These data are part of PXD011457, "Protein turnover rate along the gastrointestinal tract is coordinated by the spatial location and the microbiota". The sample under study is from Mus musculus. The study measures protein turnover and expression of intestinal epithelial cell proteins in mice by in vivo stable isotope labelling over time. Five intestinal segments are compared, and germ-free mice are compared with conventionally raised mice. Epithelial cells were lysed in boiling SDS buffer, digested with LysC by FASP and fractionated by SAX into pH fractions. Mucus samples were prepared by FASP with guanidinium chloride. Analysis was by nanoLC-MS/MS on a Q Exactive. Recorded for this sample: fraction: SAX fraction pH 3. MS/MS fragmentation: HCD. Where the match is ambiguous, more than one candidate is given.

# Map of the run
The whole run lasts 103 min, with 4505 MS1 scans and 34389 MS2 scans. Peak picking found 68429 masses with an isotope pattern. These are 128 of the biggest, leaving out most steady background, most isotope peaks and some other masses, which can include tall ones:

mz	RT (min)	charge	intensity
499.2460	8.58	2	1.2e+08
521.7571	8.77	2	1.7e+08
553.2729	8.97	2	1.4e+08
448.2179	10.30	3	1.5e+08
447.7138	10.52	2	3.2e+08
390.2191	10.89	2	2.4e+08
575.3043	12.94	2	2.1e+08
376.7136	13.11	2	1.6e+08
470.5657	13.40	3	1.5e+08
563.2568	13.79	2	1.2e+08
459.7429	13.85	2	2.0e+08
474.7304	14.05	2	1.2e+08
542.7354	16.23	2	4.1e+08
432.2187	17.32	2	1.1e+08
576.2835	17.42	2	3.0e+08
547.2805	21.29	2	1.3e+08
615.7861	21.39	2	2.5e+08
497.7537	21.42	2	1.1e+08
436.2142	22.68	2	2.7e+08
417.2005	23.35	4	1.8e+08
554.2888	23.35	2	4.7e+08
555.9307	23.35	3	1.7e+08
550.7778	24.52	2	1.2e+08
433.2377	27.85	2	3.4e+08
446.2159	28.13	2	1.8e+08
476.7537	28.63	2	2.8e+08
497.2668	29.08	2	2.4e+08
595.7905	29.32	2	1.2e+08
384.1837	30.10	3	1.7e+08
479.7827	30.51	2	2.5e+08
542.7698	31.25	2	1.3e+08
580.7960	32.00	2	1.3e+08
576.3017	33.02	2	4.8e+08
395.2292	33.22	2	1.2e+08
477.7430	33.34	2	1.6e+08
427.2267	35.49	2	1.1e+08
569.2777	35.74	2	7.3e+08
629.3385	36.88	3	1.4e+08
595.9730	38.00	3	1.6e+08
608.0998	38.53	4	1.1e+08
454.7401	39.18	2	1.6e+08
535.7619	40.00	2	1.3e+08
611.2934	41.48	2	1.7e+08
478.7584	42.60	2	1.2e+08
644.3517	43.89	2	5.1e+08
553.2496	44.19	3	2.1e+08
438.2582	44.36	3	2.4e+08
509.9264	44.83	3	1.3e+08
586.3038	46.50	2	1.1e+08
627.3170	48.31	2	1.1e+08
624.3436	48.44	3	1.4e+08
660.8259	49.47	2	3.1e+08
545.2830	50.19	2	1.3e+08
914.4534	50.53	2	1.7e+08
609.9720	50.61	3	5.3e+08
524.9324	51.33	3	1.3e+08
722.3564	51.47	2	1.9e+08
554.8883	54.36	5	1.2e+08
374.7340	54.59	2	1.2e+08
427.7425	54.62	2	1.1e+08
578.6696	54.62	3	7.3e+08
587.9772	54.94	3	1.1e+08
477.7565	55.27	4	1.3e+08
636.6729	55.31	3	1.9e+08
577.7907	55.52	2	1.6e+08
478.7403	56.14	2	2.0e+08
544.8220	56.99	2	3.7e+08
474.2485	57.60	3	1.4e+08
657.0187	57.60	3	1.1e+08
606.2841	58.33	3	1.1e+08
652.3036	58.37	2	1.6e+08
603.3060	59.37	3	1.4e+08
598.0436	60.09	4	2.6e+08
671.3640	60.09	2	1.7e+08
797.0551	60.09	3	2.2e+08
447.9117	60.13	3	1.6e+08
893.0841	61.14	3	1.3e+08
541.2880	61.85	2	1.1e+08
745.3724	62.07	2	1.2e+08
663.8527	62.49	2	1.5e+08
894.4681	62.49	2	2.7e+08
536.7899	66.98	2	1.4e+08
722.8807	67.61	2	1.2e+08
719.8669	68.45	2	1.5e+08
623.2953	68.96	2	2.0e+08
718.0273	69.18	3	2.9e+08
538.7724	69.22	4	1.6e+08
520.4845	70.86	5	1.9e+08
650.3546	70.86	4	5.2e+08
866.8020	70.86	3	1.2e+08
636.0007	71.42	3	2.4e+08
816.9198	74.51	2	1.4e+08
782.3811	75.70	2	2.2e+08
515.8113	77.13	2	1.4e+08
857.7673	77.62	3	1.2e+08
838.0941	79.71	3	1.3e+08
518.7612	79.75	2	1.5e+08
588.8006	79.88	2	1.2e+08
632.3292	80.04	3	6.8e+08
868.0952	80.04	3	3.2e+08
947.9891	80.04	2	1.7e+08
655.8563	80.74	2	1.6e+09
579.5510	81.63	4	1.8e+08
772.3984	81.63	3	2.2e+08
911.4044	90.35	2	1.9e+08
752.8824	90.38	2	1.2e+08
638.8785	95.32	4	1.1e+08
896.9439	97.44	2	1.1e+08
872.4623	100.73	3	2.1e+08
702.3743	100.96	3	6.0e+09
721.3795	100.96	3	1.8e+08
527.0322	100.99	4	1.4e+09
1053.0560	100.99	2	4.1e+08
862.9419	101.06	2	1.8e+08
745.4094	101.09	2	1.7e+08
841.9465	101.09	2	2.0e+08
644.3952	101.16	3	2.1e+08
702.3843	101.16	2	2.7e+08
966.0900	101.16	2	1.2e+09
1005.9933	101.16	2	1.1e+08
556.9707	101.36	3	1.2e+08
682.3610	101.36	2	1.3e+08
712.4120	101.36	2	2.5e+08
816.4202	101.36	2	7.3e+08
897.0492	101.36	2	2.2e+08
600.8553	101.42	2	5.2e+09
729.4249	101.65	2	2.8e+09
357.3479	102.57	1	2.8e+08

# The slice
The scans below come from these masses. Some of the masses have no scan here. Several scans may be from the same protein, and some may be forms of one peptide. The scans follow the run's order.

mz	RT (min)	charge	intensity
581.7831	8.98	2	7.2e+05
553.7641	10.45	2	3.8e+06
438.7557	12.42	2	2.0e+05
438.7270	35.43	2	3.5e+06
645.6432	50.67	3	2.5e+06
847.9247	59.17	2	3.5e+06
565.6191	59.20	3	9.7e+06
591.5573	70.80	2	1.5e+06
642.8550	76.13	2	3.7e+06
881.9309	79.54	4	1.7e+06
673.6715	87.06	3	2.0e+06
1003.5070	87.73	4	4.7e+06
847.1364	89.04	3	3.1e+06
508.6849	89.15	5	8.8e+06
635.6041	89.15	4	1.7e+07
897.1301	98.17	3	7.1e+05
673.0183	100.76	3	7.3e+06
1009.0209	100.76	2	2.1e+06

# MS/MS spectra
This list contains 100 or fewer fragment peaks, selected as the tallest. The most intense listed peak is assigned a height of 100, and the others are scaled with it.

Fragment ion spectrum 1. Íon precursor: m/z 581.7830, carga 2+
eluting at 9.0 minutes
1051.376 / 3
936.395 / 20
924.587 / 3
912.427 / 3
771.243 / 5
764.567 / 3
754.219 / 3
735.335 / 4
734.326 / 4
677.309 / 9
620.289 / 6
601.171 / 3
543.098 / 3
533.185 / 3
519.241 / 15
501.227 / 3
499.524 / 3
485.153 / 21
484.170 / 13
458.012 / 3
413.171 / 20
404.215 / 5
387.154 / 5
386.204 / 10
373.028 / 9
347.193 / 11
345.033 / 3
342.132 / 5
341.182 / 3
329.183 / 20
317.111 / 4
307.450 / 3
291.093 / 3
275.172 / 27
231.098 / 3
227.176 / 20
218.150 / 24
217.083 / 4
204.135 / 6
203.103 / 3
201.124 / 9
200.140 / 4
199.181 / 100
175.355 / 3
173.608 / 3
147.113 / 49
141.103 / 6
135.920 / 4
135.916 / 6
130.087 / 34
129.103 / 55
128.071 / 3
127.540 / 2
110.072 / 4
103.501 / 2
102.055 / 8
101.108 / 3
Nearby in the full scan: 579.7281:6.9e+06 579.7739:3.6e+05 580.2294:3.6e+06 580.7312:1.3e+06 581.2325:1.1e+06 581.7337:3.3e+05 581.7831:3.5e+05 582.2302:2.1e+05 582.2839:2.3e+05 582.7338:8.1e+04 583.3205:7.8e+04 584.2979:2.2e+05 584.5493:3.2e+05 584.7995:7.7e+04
Peptide matches:
- LLSDNTDE[Carbamidomethyl]AK, probability 40%
- LLSDNTD[Carbamidomethyl]EAK, probability 35%
Positional isomers that this scan does not fully resolve.
Source protein: Tetraspanin-8 (Tspan8, Q8R3G9), if the peptide is right
Assignments, assuming the first:
147.113,y1
218.150,y2
404.215,y3
519.241,y4
620.289,y5
734.326,y6
936.395,y8
227.176,b2
129.103,y1-H2O
130.087,y1-NH3
200.140,y2-H2O
201.124,y2-NH3
386.204,y3-H2O
501.227,y4-H2O
199.181,a2
217.083,internal-TD
317.111,internal-SDN
101.108,imm K

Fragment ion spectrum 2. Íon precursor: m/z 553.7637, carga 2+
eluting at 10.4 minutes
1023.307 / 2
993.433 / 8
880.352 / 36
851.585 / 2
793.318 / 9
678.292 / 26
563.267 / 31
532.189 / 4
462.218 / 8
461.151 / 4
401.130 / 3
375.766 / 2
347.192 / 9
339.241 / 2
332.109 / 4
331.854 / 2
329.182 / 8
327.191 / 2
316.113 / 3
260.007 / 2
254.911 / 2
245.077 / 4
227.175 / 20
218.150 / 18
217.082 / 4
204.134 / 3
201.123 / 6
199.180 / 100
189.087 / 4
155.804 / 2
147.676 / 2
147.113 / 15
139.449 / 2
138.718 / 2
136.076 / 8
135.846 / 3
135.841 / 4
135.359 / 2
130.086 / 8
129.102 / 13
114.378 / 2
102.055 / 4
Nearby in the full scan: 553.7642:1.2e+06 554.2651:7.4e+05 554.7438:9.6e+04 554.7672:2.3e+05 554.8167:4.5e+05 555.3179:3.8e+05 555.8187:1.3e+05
Peptide matches:
- LLSDN[Deamidated]TDEAK, probability 99%
Source protein: Tetraspanin-8 (Tspan8, Q8R3G9)
Assignments:
147.113,y1
218.150,y2
347.192,y3
462.218,y4
563.267,y5
678.292,y6
793.318,y7
880.352,y8
993.433,y9
227.175,b2
129.102,y1-H2O
130.086,y1-NH3
201.123,y2-NH3
329.182,y3-H2O
199.180,a2
189.087,internal-N[Deamidated]T-CO
217.082,internal-N[Deamidated]T
245.077,internal-DE
316.113,internal-DEA
332.109,internal-DN[Deamidated]T
461.151,internal-N[Deamidated]TDE
102.055,imm E

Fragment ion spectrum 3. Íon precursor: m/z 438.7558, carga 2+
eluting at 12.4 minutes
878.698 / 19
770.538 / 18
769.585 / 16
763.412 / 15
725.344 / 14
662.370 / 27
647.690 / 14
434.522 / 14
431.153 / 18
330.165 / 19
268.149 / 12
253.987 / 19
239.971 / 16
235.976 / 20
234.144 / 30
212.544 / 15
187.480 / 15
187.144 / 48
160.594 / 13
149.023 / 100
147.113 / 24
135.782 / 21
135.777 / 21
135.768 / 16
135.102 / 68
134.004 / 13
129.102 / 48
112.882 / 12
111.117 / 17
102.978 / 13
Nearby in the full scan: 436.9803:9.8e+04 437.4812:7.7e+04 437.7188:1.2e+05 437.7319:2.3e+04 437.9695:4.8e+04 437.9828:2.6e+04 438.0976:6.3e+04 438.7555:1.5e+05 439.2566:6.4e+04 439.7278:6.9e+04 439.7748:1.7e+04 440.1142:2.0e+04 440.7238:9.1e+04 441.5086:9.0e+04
Peptide matches:
- LTDTLVSK, probability 75%
- ITSELVSK, probability 25%
More than one peptide fits the precursor and some of the fragments.
Source protein: Kinectin (Ktn1, Q61595), if the peptide is right
Assignments, assuming the first:
147.113,y1
234.144,y2
662.370,y6
763.412,y7
330.165,b3
129.102,y1-H2O
187.144,a2

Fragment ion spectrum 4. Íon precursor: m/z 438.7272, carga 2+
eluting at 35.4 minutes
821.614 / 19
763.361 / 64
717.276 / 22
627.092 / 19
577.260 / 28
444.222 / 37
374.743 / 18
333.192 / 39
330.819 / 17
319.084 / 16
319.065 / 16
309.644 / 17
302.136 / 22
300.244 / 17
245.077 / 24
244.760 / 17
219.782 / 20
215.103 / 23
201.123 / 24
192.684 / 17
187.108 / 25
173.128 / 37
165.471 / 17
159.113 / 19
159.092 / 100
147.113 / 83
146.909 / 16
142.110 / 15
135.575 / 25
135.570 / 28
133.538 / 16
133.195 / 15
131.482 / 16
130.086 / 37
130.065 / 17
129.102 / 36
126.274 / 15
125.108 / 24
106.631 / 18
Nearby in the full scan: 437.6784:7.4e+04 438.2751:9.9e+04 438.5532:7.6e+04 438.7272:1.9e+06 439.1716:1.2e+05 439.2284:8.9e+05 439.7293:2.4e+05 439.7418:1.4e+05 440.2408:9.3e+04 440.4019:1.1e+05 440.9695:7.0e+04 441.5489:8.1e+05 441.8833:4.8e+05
Peptide matches:
- LSVDEWK, probability 98%
Source protein: Mitogen-activated protein kinase 13 (Mapk13, Q9Z1B7)
Assignments:
147.113,y1
333.192,y2
577.260,y4
763.361,y6
201.123,b2
129.102,y1-H2O
130.086,y1-NH3
444.222,y3-H2O
173.128,a2
159.113,internal-SV-CO
187.108,internal-SV
215.103,internal-VD
245.077,internal-DE
302.136,internal-SVD
159.092,imm W

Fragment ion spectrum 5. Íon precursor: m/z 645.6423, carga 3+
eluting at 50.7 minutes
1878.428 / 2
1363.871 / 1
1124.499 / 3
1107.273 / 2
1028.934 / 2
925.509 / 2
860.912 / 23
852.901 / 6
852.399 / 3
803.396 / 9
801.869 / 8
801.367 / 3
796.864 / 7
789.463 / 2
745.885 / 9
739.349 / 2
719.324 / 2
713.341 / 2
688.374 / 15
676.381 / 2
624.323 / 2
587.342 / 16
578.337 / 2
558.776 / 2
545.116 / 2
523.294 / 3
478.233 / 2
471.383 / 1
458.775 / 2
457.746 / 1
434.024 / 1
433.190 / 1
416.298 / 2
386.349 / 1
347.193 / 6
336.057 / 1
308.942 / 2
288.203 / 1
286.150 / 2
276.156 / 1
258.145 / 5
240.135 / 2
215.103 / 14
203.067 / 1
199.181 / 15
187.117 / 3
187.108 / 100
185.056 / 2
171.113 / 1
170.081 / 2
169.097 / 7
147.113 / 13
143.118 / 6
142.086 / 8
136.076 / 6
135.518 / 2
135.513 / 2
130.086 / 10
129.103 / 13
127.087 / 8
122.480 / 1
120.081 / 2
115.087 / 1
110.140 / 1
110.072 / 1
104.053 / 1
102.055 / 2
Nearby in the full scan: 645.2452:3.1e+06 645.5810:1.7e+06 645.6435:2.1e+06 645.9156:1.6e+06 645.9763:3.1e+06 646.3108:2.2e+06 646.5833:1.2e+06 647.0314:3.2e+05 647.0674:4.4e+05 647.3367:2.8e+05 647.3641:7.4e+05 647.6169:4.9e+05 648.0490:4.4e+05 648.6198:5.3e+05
Peptide matches:
- DVDDDSDERVLMERLK, probability 99%
Source protein: ATP-binding cassette sub-family F member 1 (Abcf1, Q6P542)
Assignments:
147.113,y1
416.298,y3
676.381,y5
789.463,y6
587.342,y9^2+
688.374,y11^2+
745.885,y12^2+
803.396,y13^2+
860.912,y14^2+
215.103,b2
129.103,y1-H2O
130.086,y1-NH3
578.337,y9-H2O^2+
852.399,y14-NH3^2+
187.108,a2
185.056,internal-DS-H2O
203.067,internal-DS
286.150,internal-ER
102.055,imm E
104.053,imm M
852.901,y14-NH3^2+ isotope

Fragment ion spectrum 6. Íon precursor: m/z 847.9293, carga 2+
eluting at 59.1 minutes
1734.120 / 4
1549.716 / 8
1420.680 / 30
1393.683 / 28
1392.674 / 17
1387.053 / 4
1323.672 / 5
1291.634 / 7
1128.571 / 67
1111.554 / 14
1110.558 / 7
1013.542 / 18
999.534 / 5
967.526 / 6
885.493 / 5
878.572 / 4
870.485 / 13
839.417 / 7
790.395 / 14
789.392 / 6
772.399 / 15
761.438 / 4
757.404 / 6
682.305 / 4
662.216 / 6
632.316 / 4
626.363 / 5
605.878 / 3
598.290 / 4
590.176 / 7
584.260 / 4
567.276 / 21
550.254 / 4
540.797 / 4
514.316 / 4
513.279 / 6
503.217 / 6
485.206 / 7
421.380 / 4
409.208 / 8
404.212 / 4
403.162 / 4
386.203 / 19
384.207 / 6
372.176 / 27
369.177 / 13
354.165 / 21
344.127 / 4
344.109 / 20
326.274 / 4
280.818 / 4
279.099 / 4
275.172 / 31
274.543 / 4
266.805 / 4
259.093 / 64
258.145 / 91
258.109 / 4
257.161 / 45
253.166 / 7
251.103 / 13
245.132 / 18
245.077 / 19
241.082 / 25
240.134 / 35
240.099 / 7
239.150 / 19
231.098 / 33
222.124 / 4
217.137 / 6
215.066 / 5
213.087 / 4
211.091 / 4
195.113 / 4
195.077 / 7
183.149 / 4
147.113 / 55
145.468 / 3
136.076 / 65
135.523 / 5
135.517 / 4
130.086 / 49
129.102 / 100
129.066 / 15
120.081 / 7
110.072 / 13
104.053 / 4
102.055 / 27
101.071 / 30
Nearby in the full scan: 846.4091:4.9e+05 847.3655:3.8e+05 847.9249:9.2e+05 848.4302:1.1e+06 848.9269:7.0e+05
Peptide matches:
- EELMLRLQDYEQK, probability 99%
Source protein: Ezrin (Ezr, P26040)
Assignments:
147.113,y1
275.172,y2
404.212,y3
567.276,y4
682.305,y5
1323.672,y10
259.093,b2
372.176,b3
503.217,b4
772.399,b6
885.493,b7
1013.542,b8
1128.571,b9
1291.634,b10
1420.680,b11
129.102,y1-H2O
130.086,y1-NH3
257.161,y2-H2O
258.145,y2-NH3
386.203,y3-H2O
550.254,y4-NH3
241.082,b2-H2O
354.165,b3-H2O
485.206,b4-H2O
598.290,b5-H2O
1110.558,b9-H2O
1111.554,b9-NH3
102.055,a1
231.098,a2
1392.674,a11
839.417,p-NH3^2+
217.137,internal-LM-CO
240.099,internal-EQ-H2O
245.132,internal-LM
251.103,internal-DY-CO
258.109,internal-EQ
279.099,internal-DY
513.279,internal-RLQD
514.316,internal-LMLR
101.071,imm Q
104.053,imm M
136.076,imm Y
1393.683,a11 isotope

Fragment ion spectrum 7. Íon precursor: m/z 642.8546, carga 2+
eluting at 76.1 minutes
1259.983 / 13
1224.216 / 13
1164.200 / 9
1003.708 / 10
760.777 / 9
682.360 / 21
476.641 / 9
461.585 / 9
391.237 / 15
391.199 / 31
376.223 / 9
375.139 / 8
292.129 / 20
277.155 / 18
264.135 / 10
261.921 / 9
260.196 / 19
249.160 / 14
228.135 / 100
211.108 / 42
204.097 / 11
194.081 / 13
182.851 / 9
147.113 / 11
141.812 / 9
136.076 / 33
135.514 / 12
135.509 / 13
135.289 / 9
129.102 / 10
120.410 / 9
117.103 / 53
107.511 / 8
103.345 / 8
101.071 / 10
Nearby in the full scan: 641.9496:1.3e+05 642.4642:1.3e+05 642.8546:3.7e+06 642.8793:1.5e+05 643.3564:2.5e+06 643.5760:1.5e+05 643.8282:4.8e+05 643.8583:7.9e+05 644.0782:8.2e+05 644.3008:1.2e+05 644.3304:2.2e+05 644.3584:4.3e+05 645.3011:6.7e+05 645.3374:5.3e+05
Peptide matches:
- VQYLVYQMLK, probability 99%
Source protein: Mitogen-activated protein kinase 13 (Mapk13, Q9Z1B7)
Assignments:
147.113,y1
260.196,y2
391.237,y3
682.360,y5
228.135,b2
391.199,b3
129.102,y1-H2O
211.108,b2-NH3
249.160,internal-YL-CO
264.135,internal-QY-CO
277.155,internal-YL
292.129,internal-QY
376.223,internal-YLV
101.071,imm Q
136.076,imm Y

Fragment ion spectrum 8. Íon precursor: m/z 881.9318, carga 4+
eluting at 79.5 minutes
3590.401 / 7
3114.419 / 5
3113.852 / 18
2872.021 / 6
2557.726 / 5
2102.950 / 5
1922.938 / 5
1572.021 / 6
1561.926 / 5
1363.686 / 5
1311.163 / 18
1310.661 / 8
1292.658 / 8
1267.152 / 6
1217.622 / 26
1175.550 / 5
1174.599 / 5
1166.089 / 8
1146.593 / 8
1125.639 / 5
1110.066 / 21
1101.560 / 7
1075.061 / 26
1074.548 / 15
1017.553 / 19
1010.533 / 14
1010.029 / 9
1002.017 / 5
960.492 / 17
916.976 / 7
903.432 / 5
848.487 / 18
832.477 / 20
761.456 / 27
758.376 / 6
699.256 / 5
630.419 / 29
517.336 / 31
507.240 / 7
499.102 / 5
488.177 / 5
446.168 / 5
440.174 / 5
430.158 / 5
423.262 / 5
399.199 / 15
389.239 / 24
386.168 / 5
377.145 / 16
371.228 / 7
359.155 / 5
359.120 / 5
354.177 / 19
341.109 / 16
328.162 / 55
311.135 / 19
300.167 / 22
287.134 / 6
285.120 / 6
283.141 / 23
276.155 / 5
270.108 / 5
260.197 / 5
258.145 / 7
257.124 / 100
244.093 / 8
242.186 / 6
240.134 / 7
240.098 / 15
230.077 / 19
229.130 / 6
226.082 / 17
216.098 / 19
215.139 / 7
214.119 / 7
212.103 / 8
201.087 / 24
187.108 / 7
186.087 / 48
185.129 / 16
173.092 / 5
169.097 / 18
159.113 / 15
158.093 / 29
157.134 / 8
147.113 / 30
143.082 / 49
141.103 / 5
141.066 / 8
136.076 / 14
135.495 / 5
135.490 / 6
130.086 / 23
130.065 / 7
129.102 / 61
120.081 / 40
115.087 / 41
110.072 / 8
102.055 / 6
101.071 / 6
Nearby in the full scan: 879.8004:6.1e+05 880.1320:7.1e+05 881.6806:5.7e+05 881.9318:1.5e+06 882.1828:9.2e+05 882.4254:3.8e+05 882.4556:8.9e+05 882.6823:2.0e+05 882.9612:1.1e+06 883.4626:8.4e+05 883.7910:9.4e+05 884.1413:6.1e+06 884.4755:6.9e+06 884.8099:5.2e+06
Peptide matches:
- AANAAENDFSVSQAEVSSRQAMLENASDIKLEK selected as M+1, probability 98%
Source protein: ATP-binding cassette sub-family F member 1 (Abcf1, Q6P542)
Assignments:
147.113,y1
276.155,y2
389.239,y3
517.336,y4
630.419,y5
832.477,y7
1017.553,y9
1146.593,y10
916.976,y16^2+
960.492,y17^2+
1010.029,y18^2+
1074.548,y19^2+
1110.066,y20^2+
1217.622,y22^2+
1267.152,y23^2+
1310.661,y24^2+
143.082,b2
257.124,b3
328.162,b4
399.199,b5
129.102,y1-H2O
130.086,y1-NH3
258.145,y2-H2O
371.228,y3-H2O
1101.560,y20-NH3^2+
240.098,b3-NH3
311.135,b4-NH3
115.087,a2
229.130,a3
300.167,a4
158.093,internal-AN-CO
159.113,internal-SV-CO
169.097,internal-SV-H2O
173.092,internal-AE-CO
186.087,internal-AN
187.108,internal-SV
201.087,internal-AE
216.098,internal-SQ
226.082,internal-EN-H2O
230.077,internal-ND
242.186,internal-IK
244.093,internal-EN
287.134,internal-SQA
341.109,internal-END-H2O
359.120,internal-END
377.145,internal-NDF
386.168,internal-NAAE
430.158,internal-AEND
101.071,imm Q
102.055,imm E
120.081,imm F
1010.533,y18^2+ isotope
1311.163,y24^2+ isotope

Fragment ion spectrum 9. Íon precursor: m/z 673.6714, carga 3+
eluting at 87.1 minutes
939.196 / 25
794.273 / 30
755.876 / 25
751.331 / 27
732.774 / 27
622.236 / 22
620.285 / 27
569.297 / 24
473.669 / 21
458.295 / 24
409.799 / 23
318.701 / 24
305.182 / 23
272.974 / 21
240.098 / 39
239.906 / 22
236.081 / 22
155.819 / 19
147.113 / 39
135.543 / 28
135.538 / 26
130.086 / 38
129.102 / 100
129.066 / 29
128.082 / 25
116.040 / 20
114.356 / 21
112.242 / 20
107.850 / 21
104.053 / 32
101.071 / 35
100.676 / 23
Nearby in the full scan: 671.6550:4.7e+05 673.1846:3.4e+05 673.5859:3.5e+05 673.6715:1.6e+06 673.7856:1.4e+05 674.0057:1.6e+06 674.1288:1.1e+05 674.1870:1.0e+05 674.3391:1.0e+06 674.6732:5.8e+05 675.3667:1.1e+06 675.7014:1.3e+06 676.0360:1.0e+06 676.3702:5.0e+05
Peptide matches:
- QQLEQRLMQLMESEQK, probability 60%
Source protein: Kinectin (Ktn1, Q61595), if the peptide is right
Assignments:
147.113,y1
620.285,y5
751.331,y6
129.102,y1-H2O
130.086,y1-NH3
240.098,b2-NH3
569.297,b9-H2O^2+
755.876,b12-H2O^2+
101.071,a1
104.053,imm M

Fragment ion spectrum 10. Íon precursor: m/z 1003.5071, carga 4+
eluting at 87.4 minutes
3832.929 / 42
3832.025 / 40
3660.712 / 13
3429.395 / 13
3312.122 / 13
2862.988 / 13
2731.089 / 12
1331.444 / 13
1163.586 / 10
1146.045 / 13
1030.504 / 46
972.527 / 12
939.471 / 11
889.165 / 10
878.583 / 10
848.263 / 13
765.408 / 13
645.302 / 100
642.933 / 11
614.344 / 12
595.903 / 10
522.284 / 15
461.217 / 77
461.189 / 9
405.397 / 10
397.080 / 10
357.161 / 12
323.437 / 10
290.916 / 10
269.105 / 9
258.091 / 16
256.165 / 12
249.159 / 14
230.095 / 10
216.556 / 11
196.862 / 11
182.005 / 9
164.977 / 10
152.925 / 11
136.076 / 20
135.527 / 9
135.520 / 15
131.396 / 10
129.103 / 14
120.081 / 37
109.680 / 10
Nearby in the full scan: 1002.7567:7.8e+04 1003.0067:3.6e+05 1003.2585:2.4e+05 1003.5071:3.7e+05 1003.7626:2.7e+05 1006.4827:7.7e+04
Peptide matches:
- YLPRVASGQALAAFC[Carbamidomethyl]LTEPSSGSDVASIRSSAIPSPC[Carbamidomethyl]GK selected as M+3, probability 60%
Source protein: Very long-chain specific acyl-CoA dehydrogenase, mitochondrial (Acadvl, P50544), if the peptide is right
Assignments:
461.217,y4
645.302,y6
765.408,y15^2+
1030.504,y21^2+
972.527,b9
522.284,b10^2+
614.344,b12^2+
129.103,y1-H2O
249.159,a2
230.095,internal-PC[Carbamidomethyl]-CO
256.165,internal-ALA
258.091,internal-PC[Carbamidomethyl]
120.081,imm F
136.076,imm Y

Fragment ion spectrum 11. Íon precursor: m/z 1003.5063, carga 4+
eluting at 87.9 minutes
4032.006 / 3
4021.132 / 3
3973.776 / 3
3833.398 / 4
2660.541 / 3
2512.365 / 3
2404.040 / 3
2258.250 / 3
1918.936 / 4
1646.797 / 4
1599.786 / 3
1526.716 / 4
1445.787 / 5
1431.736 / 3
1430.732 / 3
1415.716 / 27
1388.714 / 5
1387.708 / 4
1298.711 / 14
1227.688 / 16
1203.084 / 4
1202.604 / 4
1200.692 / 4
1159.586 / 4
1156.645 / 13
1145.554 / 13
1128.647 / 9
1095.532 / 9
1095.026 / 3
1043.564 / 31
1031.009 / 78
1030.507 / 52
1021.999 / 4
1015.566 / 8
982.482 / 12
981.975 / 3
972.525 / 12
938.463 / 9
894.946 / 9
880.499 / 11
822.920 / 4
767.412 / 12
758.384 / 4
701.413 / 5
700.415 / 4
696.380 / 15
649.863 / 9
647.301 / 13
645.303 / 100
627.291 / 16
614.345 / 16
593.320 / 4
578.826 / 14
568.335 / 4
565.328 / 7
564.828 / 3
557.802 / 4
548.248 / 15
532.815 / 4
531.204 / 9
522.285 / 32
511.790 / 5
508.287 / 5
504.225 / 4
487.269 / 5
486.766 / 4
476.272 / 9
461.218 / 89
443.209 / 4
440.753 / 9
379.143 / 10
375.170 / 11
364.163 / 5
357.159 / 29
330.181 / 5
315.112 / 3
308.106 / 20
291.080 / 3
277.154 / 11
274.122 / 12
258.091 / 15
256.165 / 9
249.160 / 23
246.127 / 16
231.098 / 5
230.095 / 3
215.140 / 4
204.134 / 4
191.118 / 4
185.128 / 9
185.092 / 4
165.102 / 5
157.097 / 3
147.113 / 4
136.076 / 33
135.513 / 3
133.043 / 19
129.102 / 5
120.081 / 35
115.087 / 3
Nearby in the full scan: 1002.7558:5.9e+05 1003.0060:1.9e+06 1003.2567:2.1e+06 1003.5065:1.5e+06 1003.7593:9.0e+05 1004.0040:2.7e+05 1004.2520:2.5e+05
Peptide matches:
- YLPRVASGQALAAFC[Carbamidomethyl]LTEPSSGSDVASIRSSAIPSPC[Carbamidomethyl]GK selected as M+3, probability 99%
Source protein: Very long-chain specific acyl-CoA dehydrogenase, mitochondrial (Acadvl, P50544)
Assignments:
147.113,y1
204.134,y2
364.163,y3
461.218,y4
548.248,y5
645.303,y6
758.384,y7
1159.586,y11
1430.732,y14
822.920,y16^2+
894.946,y18^2+
938.463,y19^2+
981.975,y20^2+
1030.507,y21^2+
1095.026,y22^2+
1145.554,y23^2+
277.154,b2
700.415,b6
972.525,b9
486.766,b9^2+
1043.564,b10
522.285,b10^2+
1156.645,b11
578.826,b11^2+
1227.688,b12
614.345,b12^2+
1298.711,b13
649.863,b13^2+
1445.787,b14
129.102,y1-H2O
443.209,y4-H2O
627.291,y6-H2O
1021.999,y21-NH3^2+
249.160,a2
1015.566,a10
1128.647,a11
157.097,internal-PS-CO
185.092,internal-PS
185.128,internal-AL
215.140,internal-LT
230.095,internal-PC[Carbamidomethyl]-CO
231.098,internal-TE
246.127,internal-C[Carbamidomethyl]L-CO
256.165,internal-ALA
258.091,internal-PC[Carbamidomethyl]
274.122,internal-C[Carbamidomethyl]L
308.106,internal-FC[Carbamidomethyl]
315.112,internal-PC[Carbamidomethyl]G
357.159,internal-C[Carbamidomethyl]LT-H2O
375.170,internal-C[Carbamidomethyl]LT
379.143,internal-AFC[Carbamidomethyl]
531.204,internal-PSSGSD
120.081,imm F
133.043,imm C(cam)
136.076,imm Y
487.269,b9^2+ isotope
701.413,b6 isotope
982.482,y20^2+ isotope
1031.009,y21^2+ isotope
1095.532,y22^2+ isotope
1431.736,y14 isotope

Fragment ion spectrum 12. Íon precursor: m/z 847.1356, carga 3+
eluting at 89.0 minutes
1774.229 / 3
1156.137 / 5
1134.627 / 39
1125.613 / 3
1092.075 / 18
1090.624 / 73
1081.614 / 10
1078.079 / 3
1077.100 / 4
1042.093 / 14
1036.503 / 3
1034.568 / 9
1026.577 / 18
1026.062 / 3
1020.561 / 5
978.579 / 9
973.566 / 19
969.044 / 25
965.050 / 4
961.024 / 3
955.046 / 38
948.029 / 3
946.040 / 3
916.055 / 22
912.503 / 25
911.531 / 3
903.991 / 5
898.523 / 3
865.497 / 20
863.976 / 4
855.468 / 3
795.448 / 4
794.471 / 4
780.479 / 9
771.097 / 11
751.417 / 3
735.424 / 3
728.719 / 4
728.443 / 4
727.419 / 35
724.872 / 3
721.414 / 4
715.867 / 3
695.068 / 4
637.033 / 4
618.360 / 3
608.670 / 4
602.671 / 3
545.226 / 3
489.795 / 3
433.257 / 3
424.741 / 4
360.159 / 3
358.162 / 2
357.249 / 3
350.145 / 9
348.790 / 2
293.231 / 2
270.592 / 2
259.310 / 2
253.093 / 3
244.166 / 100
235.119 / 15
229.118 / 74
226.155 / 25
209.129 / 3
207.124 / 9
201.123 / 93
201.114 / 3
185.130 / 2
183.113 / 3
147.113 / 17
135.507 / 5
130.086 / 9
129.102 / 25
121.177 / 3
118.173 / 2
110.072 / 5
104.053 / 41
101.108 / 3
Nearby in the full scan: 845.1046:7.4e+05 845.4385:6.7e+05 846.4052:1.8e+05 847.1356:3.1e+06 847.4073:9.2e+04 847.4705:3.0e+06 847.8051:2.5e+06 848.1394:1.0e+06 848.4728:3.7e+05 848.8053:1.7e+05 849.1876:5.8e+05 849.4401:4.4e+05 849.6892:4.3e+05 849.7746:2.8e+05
Peptide matches:
- DLMPHDLARAALSGLLHRTNIPK, probability 99%
Source protein: Trifunctional enzyme subunit beta, mitochondrial (Hadhb, Q99JY0)
Assignments:
147.113,y1
244.166,y2
357.249,y3
728.443,y6
865.497,y7
433.257,y7^2+
978.579,y8
489.795,y8^2+
618.360,y11^2+
916.055,y17^2+
973.566,y18^2+
1042.093,y19^2+
1090.624,y20^2+
727.419,y20^3+
1156.137,y21^2+
771.097,y21^3+
229.118,b2
360.159,b3
724.872,b14^2+
1092.075,b20^2+
129.102,y1-H2O
130.086,y1-NH3
226.155,y2-H2O
424.741,y7-NH3^2+
965.050,y18-NH3^2+
1081.614,y20-H2O^2+
715.867,b14-H2O^2+
1026.062,b19-H2O^2+
201.123,a2
185.130,internal-LA
207.124,internal-PH-CO
235.119,internal-PH
253.093,internal-HD
350.145,internal-PHD
101.108,imm K
104.053,imm M
110.072,imm H

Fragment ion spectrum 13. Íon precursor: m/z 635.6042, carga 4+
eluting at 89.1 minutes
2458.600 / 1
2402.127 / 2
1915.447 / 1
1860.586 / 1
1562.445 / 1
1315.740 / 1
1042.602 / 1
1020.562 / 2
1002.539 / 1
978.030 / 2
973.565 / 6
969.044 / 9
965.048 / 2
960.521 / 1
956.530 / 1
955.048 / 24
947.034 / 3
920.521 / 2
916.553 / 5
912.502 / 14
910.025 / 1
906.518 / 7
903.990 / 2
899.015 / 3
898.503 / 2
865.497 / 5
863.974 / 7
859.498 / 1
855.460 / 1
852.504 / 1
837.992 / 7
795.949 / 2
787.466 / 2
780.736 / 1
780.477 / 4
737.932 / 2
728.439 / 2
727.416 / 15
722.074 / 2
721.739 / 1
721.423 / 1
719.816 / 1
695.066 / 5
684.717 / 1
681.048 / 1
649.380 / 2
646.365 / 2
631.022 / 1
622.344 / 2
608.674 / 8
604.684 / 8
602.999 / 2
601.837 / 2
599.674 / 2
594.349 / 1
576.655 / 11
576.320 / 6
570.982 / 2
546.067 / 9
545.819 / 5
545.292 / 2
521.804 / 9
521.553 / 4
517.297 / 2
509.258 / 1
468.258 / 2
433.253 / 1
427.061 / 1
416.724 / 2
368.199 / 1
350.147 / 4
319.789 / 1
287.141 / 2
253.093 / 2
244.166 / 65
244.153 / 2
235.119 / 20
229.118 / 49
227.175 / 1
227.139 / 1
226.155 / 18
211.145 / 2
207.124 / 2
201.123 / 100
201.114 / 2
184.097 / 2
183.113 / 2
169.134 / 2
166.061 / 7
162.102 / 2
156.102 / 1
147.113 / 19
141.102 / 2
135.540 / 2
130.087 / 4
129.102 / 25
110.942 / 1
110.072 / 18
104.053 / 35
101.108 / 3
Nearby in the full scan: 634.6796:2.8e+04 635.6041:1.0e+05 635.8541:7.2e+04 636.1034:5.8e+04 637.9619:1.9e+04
Same neutral mass as scan 12, in a different charge state and at about the same time. Shared peaks include scan 12's b2, y1, y2, y6, y7, y7^2+, y18^2+ and y20^3+.
Peptide matches:
- DLMPHDLARAALSGLLHRTNIPK, probability 90%
Source protein: Trifunctional enzyme subunit beta, mitochondrial (Hadhb, Q99JY0)
Assignments:
147.113,y1
244.166,y2
728.439,y6
865.497,y7
433.253,y7^2+
973.565,y18^2+
649.380,y18^3+
695.066,y19^3+
727.416,y20^3+
229.118,b2
129.102,y1-H2O
130.087,y1-NH3
226.155,y2-H2O
227.139,y2-NH3
965.048,y18-NH3^2+
201.123,a2
207.124,internal-PH-CO
211.145,internal-IP
227.175,internal-LL
235.119,internal-PH
253.093,internal-HD
350.147,internal-PHD
509.258,internal-HRTN
101.108,imm K
104.053,imm M
110.072,imm H

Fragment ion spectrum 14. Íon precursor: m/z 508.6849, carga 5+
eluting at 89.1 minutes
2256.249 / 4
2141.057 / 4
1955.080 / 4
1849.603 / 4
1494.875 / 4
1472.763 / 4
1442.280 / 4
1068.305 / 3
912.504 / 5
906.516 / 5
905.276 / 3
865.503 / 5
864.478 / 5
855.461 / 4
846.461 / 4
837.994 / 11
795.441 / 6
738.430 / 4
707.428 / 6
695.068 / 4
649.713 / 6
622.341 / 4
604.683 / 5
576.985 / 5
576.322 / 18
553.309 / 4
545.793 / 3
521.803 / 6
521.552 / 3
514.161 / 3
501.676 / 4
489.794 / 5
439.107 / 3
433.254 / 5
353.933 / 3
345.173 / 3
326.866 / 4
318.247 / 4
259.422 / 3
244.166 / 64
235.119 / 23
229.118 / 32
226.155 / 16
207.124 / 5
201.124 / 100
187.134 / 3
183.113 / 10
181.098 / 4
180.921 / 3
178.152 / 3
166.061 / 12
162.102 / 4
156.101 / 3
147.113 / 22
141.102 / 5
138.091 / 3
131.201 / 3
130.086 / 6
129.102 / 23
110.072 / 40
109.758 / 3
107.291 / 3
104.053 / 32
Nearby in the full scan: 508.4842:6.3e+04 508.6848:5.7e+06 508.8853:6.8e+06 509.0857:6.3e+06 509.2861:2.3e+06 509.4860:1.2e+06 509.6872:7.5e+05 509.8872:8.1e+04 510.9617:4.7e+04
The same neutral mass as scan 13, at another charge and at about the same time. Shared peaks include scan 13's b2, y1, y2, y7, y7^2+ and y19^3+.
Peptide matches:
- DLMPHDLARAALSGLLHRTNIPK, probability 90%
Source protein: Trifunctional enzyme subunit beta, mitochondrial (Hadhb, Q99JY0)
Assignments:
147.113,y1
244.166,y2
865.503,y7
433.254,y7^2+
489.794,y8^2+
326.866,y8^3+
695.068,y19^3+
229.118,b2
129.102,y1-H2O
130.086,y1-NH3
226.155,y2-H2O
201.124,a2
207.124,internal-PH-CO
235.119,internal-PH
104.053,imm M
110.072,imm H

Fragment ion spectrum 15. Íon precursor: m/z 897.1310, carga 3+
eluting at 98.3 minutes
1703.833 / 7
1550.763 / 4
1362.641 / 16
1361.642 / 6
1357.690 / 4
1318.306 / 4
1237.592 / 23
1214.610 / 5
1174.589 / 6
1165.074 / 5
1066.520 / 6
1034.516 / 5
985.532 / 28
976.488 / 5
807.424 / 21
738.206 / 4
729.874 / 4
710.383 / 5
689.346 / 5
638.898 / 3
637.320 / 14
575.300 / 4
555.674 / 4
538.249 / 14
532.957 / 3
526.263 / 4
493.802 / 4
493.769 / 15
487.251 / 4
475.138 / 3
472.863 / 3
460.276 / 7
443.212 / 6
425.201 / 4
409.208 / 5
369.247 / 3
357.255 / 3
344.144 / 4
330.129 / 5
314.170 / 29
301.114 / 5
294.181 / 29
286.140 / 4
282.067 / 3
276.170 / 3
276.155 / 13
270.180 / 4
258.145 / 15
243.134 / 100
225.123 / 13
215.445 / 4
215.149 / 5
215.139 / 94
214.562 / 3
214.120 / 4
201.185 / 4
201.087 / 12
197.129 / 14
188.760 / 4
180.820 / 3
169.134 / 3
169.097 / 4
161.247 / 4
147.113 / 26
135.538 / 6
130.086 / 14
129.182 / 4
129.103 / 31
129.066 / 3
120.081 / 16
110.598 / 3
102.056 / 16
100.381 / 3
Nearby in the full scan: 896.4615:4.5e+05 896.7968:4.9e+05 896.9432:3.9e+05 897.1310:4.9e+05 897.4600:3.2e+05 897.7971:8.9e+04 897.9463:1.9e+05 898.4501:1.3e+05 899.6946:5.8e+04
Peptide matches:
- ELVGPVARFFEEVNDPAKNDALEK selected as M+2, probability 90%
Source protein: Very long-chain specific acyl-CoA dehydrogenase, mitochondrial (Acadvl, P50544)
Assignments:
147.113,y1
276.155,y2
460.276,y4
575.300,y5
689.346,y6
985.532,y9
1214.610,y11
243.134,b2
129.103,y1-H2O
130.086,y1-NH3
258.145,y2-H2O
1165.074,y21-NH3^2+
225.123,b2-H2O
1357.690,b12-NH3
102.056,a1
215.139,a2
169.097,internal-PA
169.134,internal-PV-CO
197.129,internal-PV
214.120,internal-VN
270.180,internal-LVG
301.114,internal-NDA
314.170,internal-ALE
526.263,internal-PAKND
120.081,imm F

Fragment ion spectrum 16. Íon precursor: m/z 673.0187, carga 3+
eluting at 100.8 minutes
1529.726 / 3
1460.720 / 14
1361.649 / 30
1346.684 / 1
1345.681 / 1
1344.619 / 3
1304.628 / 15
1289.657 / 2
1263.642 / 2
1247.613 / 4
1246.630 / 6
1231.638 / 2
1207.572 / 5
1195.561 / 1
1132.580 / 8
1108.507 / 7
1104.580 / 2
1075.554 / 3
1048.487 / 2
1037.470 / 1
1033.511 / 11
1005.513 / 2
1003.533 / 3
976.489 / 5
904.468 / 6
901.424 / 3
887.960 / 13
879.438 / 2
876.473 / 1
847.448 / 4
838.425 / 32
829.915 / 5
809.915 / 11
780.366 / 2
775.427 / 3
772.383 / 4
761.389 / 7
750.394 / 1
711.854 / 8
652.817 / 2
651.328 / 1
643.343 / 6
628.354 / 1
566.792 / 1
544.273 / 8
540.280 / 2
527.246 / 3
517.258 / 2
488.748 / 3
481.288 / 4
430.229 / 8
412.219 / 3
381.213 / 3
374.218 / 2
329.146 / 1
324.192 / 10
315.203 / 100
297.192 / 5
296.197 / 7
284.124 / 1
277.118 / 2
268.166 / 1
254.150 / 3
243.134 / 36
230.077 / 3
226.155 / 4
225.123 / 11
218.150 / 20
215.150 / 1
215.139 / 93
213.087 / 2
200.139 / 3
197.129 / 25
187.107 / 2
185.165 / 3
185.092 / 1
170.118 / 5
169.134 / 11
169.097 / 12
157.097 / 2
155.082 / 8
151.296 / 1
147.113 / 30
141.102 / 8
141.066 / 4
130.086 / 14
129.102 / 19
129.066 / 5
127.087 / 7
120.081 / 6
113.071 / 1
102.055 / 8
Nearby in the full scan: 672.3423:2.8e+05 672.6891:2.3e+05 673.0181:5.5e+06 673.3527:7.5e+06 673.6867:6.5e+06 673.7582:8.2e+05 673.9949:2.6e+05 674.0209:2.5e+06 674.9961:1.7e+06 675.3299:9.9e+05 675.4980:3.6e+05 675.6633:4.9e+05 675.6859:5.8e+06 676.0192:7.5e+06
Peptide matches:
- ELVGPVARFFEEVNDPAK, probability 99%
Source protein: Very long-chain specific acyl-CoA dehydrogenase, mitochondrial (Acadvl, P50544)
Assignments:
147.113,y1
218.150,y2
315.203,y3
430.229,y4
544.273,y5
643.343,y6
772.383,y7
901.424,y8
1048.487,y9
1195.561,y10
711.854,y12^2+
761.389,y13^2+
809.915,y14^2+
838.425,y15^2+
887.960,y16^2+
243.134,b2
129.102,y1-H2O
130.086,y1-NH3
200.139,y2-H2O
297.192,y3-H2O
412.219,y4-H2O
527.246,y5-NH3
829.915,y15-NH3^2+
879.438,y16-NH3^2+
225.123,b2-H2O
324.192,b3-H2O
381.213,b4-H2O
102.055,a1
215.139,a2
127.087,internal-GP-CO
141.102,internal-PA-CO
155.082,internal-GP
157.097,internal-VG
169.097,internal-PA
169.134,internal-PV-CO
185.092,internal-DP-CO
197.129,internal-PV
213.087,internal-DP
230.077,internal-ND
254.150,internal-VGP
268.166,internal-PVA
277.118,internal-FE
284.124,internal-DPA
329.146,internal-VND
120.081,imm F

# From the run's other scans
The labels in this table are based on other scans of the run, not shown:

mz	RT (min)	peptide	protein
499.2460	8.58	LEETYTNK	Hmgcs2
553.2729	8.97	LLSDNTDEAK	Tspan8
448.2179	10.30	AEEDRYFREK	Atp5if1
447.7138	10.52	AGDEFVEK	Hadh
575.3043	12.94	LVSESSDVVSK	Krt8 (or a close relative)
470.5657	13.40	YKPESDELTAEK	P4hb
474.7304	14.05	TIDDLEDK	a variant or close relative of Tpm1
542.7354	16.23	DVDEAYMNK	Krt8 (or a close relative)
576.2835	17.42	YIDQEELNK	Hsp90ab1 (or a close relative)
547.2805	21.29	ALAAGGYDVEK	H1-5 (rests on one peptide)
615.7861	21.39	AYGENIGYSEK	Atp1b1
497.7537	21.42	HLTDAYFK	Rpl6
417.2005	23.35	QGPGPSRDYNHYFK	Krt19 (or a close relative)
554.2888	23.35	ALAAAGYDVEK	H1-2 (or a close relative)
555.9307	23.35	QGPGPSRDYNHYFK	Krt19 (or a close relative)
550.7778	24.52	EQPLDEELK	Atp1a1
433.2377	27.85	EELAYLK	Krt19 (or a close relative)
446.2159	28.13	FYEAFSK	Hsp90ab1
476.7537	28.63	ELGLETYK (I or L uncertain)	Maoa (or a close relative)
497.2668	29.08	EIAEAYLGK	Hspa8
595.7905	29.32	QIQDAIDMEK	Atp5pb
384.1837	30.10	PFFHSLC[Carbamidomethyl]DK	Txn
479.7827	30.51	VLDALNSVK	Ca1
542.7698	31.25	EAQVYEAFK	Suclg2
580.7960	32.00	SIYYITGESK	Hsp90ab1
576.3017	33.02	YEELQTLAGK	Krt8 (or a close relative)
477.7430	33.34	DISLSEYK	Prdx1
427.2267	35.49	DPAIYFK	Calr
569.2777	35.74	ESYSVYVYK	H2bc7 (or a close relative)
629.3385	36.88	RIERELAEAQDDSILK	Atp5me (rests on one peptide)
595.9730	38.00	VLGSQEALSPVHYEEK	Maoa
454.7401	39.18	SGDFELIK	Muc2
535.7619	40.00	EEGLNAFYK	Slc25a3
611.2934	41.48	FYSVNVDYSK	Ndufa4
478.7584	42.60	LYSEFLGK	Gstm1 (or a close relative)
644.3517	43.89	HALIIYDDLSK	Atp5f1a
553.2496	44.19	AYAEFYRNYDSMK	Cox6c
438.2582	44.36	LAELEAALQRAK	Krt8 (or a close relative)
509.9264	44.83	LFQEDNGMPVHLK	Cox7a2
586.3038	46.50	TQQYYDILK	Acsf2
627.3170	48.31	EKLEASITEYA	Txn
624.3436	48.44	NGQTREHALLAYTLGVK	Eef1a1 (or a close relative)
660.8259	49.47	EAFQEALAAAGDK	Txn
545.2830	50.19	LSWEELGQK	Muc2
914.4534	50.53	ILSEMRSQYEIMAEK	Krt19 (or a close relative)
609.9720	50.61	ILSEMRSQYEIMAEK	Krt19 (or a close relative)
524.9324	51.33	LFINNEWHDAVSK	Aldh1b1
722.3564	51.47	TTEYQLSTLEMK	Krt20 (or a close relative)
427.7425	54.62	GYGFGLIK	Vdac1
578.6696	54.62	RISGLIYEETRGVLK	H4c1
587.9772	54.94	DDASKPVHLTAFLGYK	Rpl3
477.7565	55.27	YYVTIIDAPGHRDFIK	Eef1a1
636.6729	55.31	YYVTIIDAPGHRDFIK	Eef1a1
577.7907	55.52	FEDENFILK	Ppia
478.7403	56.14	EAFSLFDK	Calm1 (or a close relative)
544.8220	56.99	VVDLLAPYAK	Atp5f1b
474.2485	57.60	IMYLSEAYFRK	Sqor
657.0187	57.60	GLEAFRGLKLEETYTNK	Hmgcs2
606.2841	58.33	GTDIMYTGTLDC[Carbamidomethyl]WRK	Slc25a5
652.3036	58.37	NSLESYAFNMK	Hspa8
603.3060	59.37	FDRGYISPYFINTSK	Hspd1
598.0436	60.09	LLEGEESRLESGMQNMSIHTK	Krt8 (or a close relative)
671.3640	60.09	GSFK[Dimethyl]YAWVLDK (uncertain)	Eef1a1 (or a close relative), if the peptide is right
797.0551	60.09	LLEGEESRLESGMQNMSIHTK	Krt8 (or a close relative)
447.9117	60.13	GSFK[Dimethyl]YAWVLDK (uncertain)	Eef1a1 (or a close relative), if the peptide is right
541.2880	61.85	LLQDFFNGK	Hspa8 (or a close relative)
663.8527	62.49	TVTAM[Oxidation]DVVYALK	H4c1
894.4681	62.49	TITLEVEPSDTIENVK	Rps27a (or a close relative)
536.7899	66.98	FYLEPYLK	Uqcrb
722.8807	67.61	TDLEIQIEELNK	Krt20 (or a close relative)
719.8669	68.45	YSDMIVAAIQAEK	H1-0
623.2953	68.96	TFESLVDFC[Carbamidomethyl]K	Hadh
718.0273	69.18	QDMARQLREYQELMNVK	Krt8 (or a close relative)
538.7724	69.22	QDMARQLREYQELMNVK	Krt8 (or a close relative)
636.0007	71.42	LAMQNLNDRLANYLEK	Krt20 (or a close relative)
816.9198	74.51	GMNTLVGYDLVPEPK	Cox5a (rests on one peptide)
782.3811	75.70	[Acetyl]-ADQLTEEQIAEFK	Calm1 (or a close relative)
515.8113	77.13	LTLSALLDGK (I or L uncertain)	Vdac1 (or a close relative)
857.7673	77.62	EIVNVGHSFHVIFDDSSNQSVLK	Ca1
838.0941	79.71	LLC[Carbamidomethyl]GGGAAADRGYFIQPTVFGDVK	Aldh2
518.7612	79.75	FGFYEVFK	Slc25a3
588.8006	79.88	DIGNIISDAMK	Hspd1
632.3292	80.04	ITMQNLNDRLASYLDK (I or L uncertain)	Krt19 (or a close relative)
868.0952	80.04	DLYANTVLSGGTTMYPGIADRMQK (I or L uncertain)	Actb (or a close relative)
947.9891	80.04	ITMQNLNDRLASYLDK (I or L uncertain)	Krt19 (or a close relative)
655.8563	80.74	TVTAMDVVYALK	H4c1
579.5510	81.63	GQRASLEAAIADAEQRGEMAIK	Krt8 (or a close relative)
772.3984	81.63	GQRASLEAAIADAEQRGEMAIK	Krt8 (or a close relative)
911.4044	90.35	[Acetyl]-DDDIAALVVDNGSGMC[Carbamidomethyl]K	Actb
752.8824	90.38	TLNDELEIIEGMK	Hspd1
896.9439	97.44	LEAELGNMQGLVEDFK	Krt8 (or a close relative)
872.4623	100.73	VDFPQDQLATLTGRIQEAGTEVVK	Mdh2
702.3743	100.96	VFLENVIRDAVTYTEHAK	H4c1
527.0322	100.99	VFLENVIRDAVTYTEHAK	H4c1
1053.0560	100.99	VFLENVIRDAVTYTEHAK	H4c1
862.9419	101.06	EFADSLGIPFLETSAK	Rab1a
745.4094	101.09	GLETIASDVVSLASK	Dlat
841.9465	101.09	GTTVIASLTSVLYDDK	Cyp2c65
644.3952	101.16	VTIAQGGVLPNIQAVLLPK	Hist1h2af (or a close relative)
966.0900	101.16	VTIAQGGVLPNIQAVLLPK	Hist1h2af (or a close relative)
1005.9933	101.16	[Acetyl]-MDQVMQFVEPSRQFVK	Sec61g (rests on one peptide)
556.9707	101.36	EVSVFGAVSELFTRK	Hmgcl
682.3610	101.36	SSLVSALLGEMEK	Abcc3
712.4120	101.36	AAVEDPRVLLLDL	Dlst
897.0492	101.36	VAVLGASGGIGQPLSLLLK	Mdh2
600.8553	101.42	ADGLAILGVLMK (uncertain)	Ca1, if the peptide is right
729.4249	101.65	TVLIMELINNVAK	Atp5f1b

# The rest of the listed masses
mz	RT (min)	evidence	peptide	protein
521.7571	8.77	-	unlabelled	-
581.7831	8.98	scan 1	LLSDNTDE[Carbamidomethyl]AK (only a guess)	Tspan8, if the peptide is right
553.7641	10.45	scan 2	LLSDN[Deamidated]TDEAK	Tspan8
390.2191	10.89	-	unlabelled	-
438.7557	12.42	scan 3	LTDTLVSK (uncertain)	Ktn1, if the peptide is right
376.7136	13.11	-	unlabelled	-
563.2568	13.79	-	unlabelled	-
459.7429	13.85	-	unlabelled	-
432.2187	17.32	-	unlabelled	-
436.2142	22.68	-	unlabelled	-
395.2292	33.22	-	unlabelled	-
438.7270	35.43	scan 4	LSVDEWK	Mapk13
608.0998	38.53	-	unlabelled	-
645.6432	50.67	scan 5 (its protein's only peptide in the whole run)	DVDDDSDERVLMERLK	Abcf1 (rests on one peptide)
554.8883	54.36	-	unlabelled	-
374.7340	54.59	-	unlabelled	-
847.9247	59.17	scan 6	EELMLRLQDYEQK	Ezr
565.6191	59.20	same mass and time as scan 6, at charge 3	EELMLRLQDYEQK	Ezr
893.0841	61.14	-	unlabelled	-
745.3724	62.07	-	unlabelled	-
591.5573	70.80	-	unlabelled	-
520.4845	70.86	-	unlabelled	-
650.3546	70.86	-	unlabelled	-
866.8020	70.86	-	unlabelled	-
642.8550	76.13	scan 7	VQYLVYQMLK	Mapk13
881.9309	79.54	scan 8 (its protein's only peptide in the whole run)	AANAAENDFSVSQAEVSSRQAMLENASDIKLEK selected as M+1	Abcf1 (rests on one peptide)
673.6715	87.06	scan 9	QQLEQRLMQLMESEQK (uncertain)	Ktn1, if the peptide is right
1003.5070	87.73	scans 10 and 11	YLPRVASGQALAAFC[Carbamidomethyl]LTEPSSGSDVASIRSSAIPSPC[Carbamidomethyl]GK selected as M+3	Acadvl
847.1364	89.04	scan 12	DLMPHDLARAALSGLLHRTNIPK	Hadhb
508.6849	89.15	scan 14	DLMPHDLARAALSGLLHRTNIPK	Hadhb
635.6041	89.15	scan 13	DLMPHDLARAALSGLLHRTNIPK	Hadhb
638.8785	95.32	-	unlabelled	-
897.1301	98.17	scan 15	ELVGPVARFFEEVNDPAKNDALEK selected as M+2	Acadvl
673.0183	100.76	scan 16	ELVGPVARFFEEVNDPAK	Acadvl
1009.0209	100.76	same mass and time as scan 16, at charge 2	ELVGPVARFFEEVNDPAK	Acadvl
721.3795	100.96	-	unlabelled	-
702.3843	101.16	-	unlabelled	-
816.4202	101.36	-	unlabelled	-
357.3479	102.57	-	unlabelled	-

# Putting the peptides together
- Scans 4 and 7: 2 peptides of Mitogen-activated protein kinase 13 (Mapk13, Q9Z1B7). These scans cover residues 127-136 and 333-339 of its 366 residues.
- Scans 5 and 8: 2 peptides of ATP-binding cassette sub-family F member 1 (Abcf1, Q6P542). These scans cover residues 85-100 and 268-300 of its 837 residues.
- Scans 11, 15 and 16: 3 peptides of Very long-chain specific acyl-CoA dehydrogenase, mitochondrial (Acadvl, P50544). These scans cover residues 105-128 and 202-240 of its 656 residues. Scan 10 may belong here too.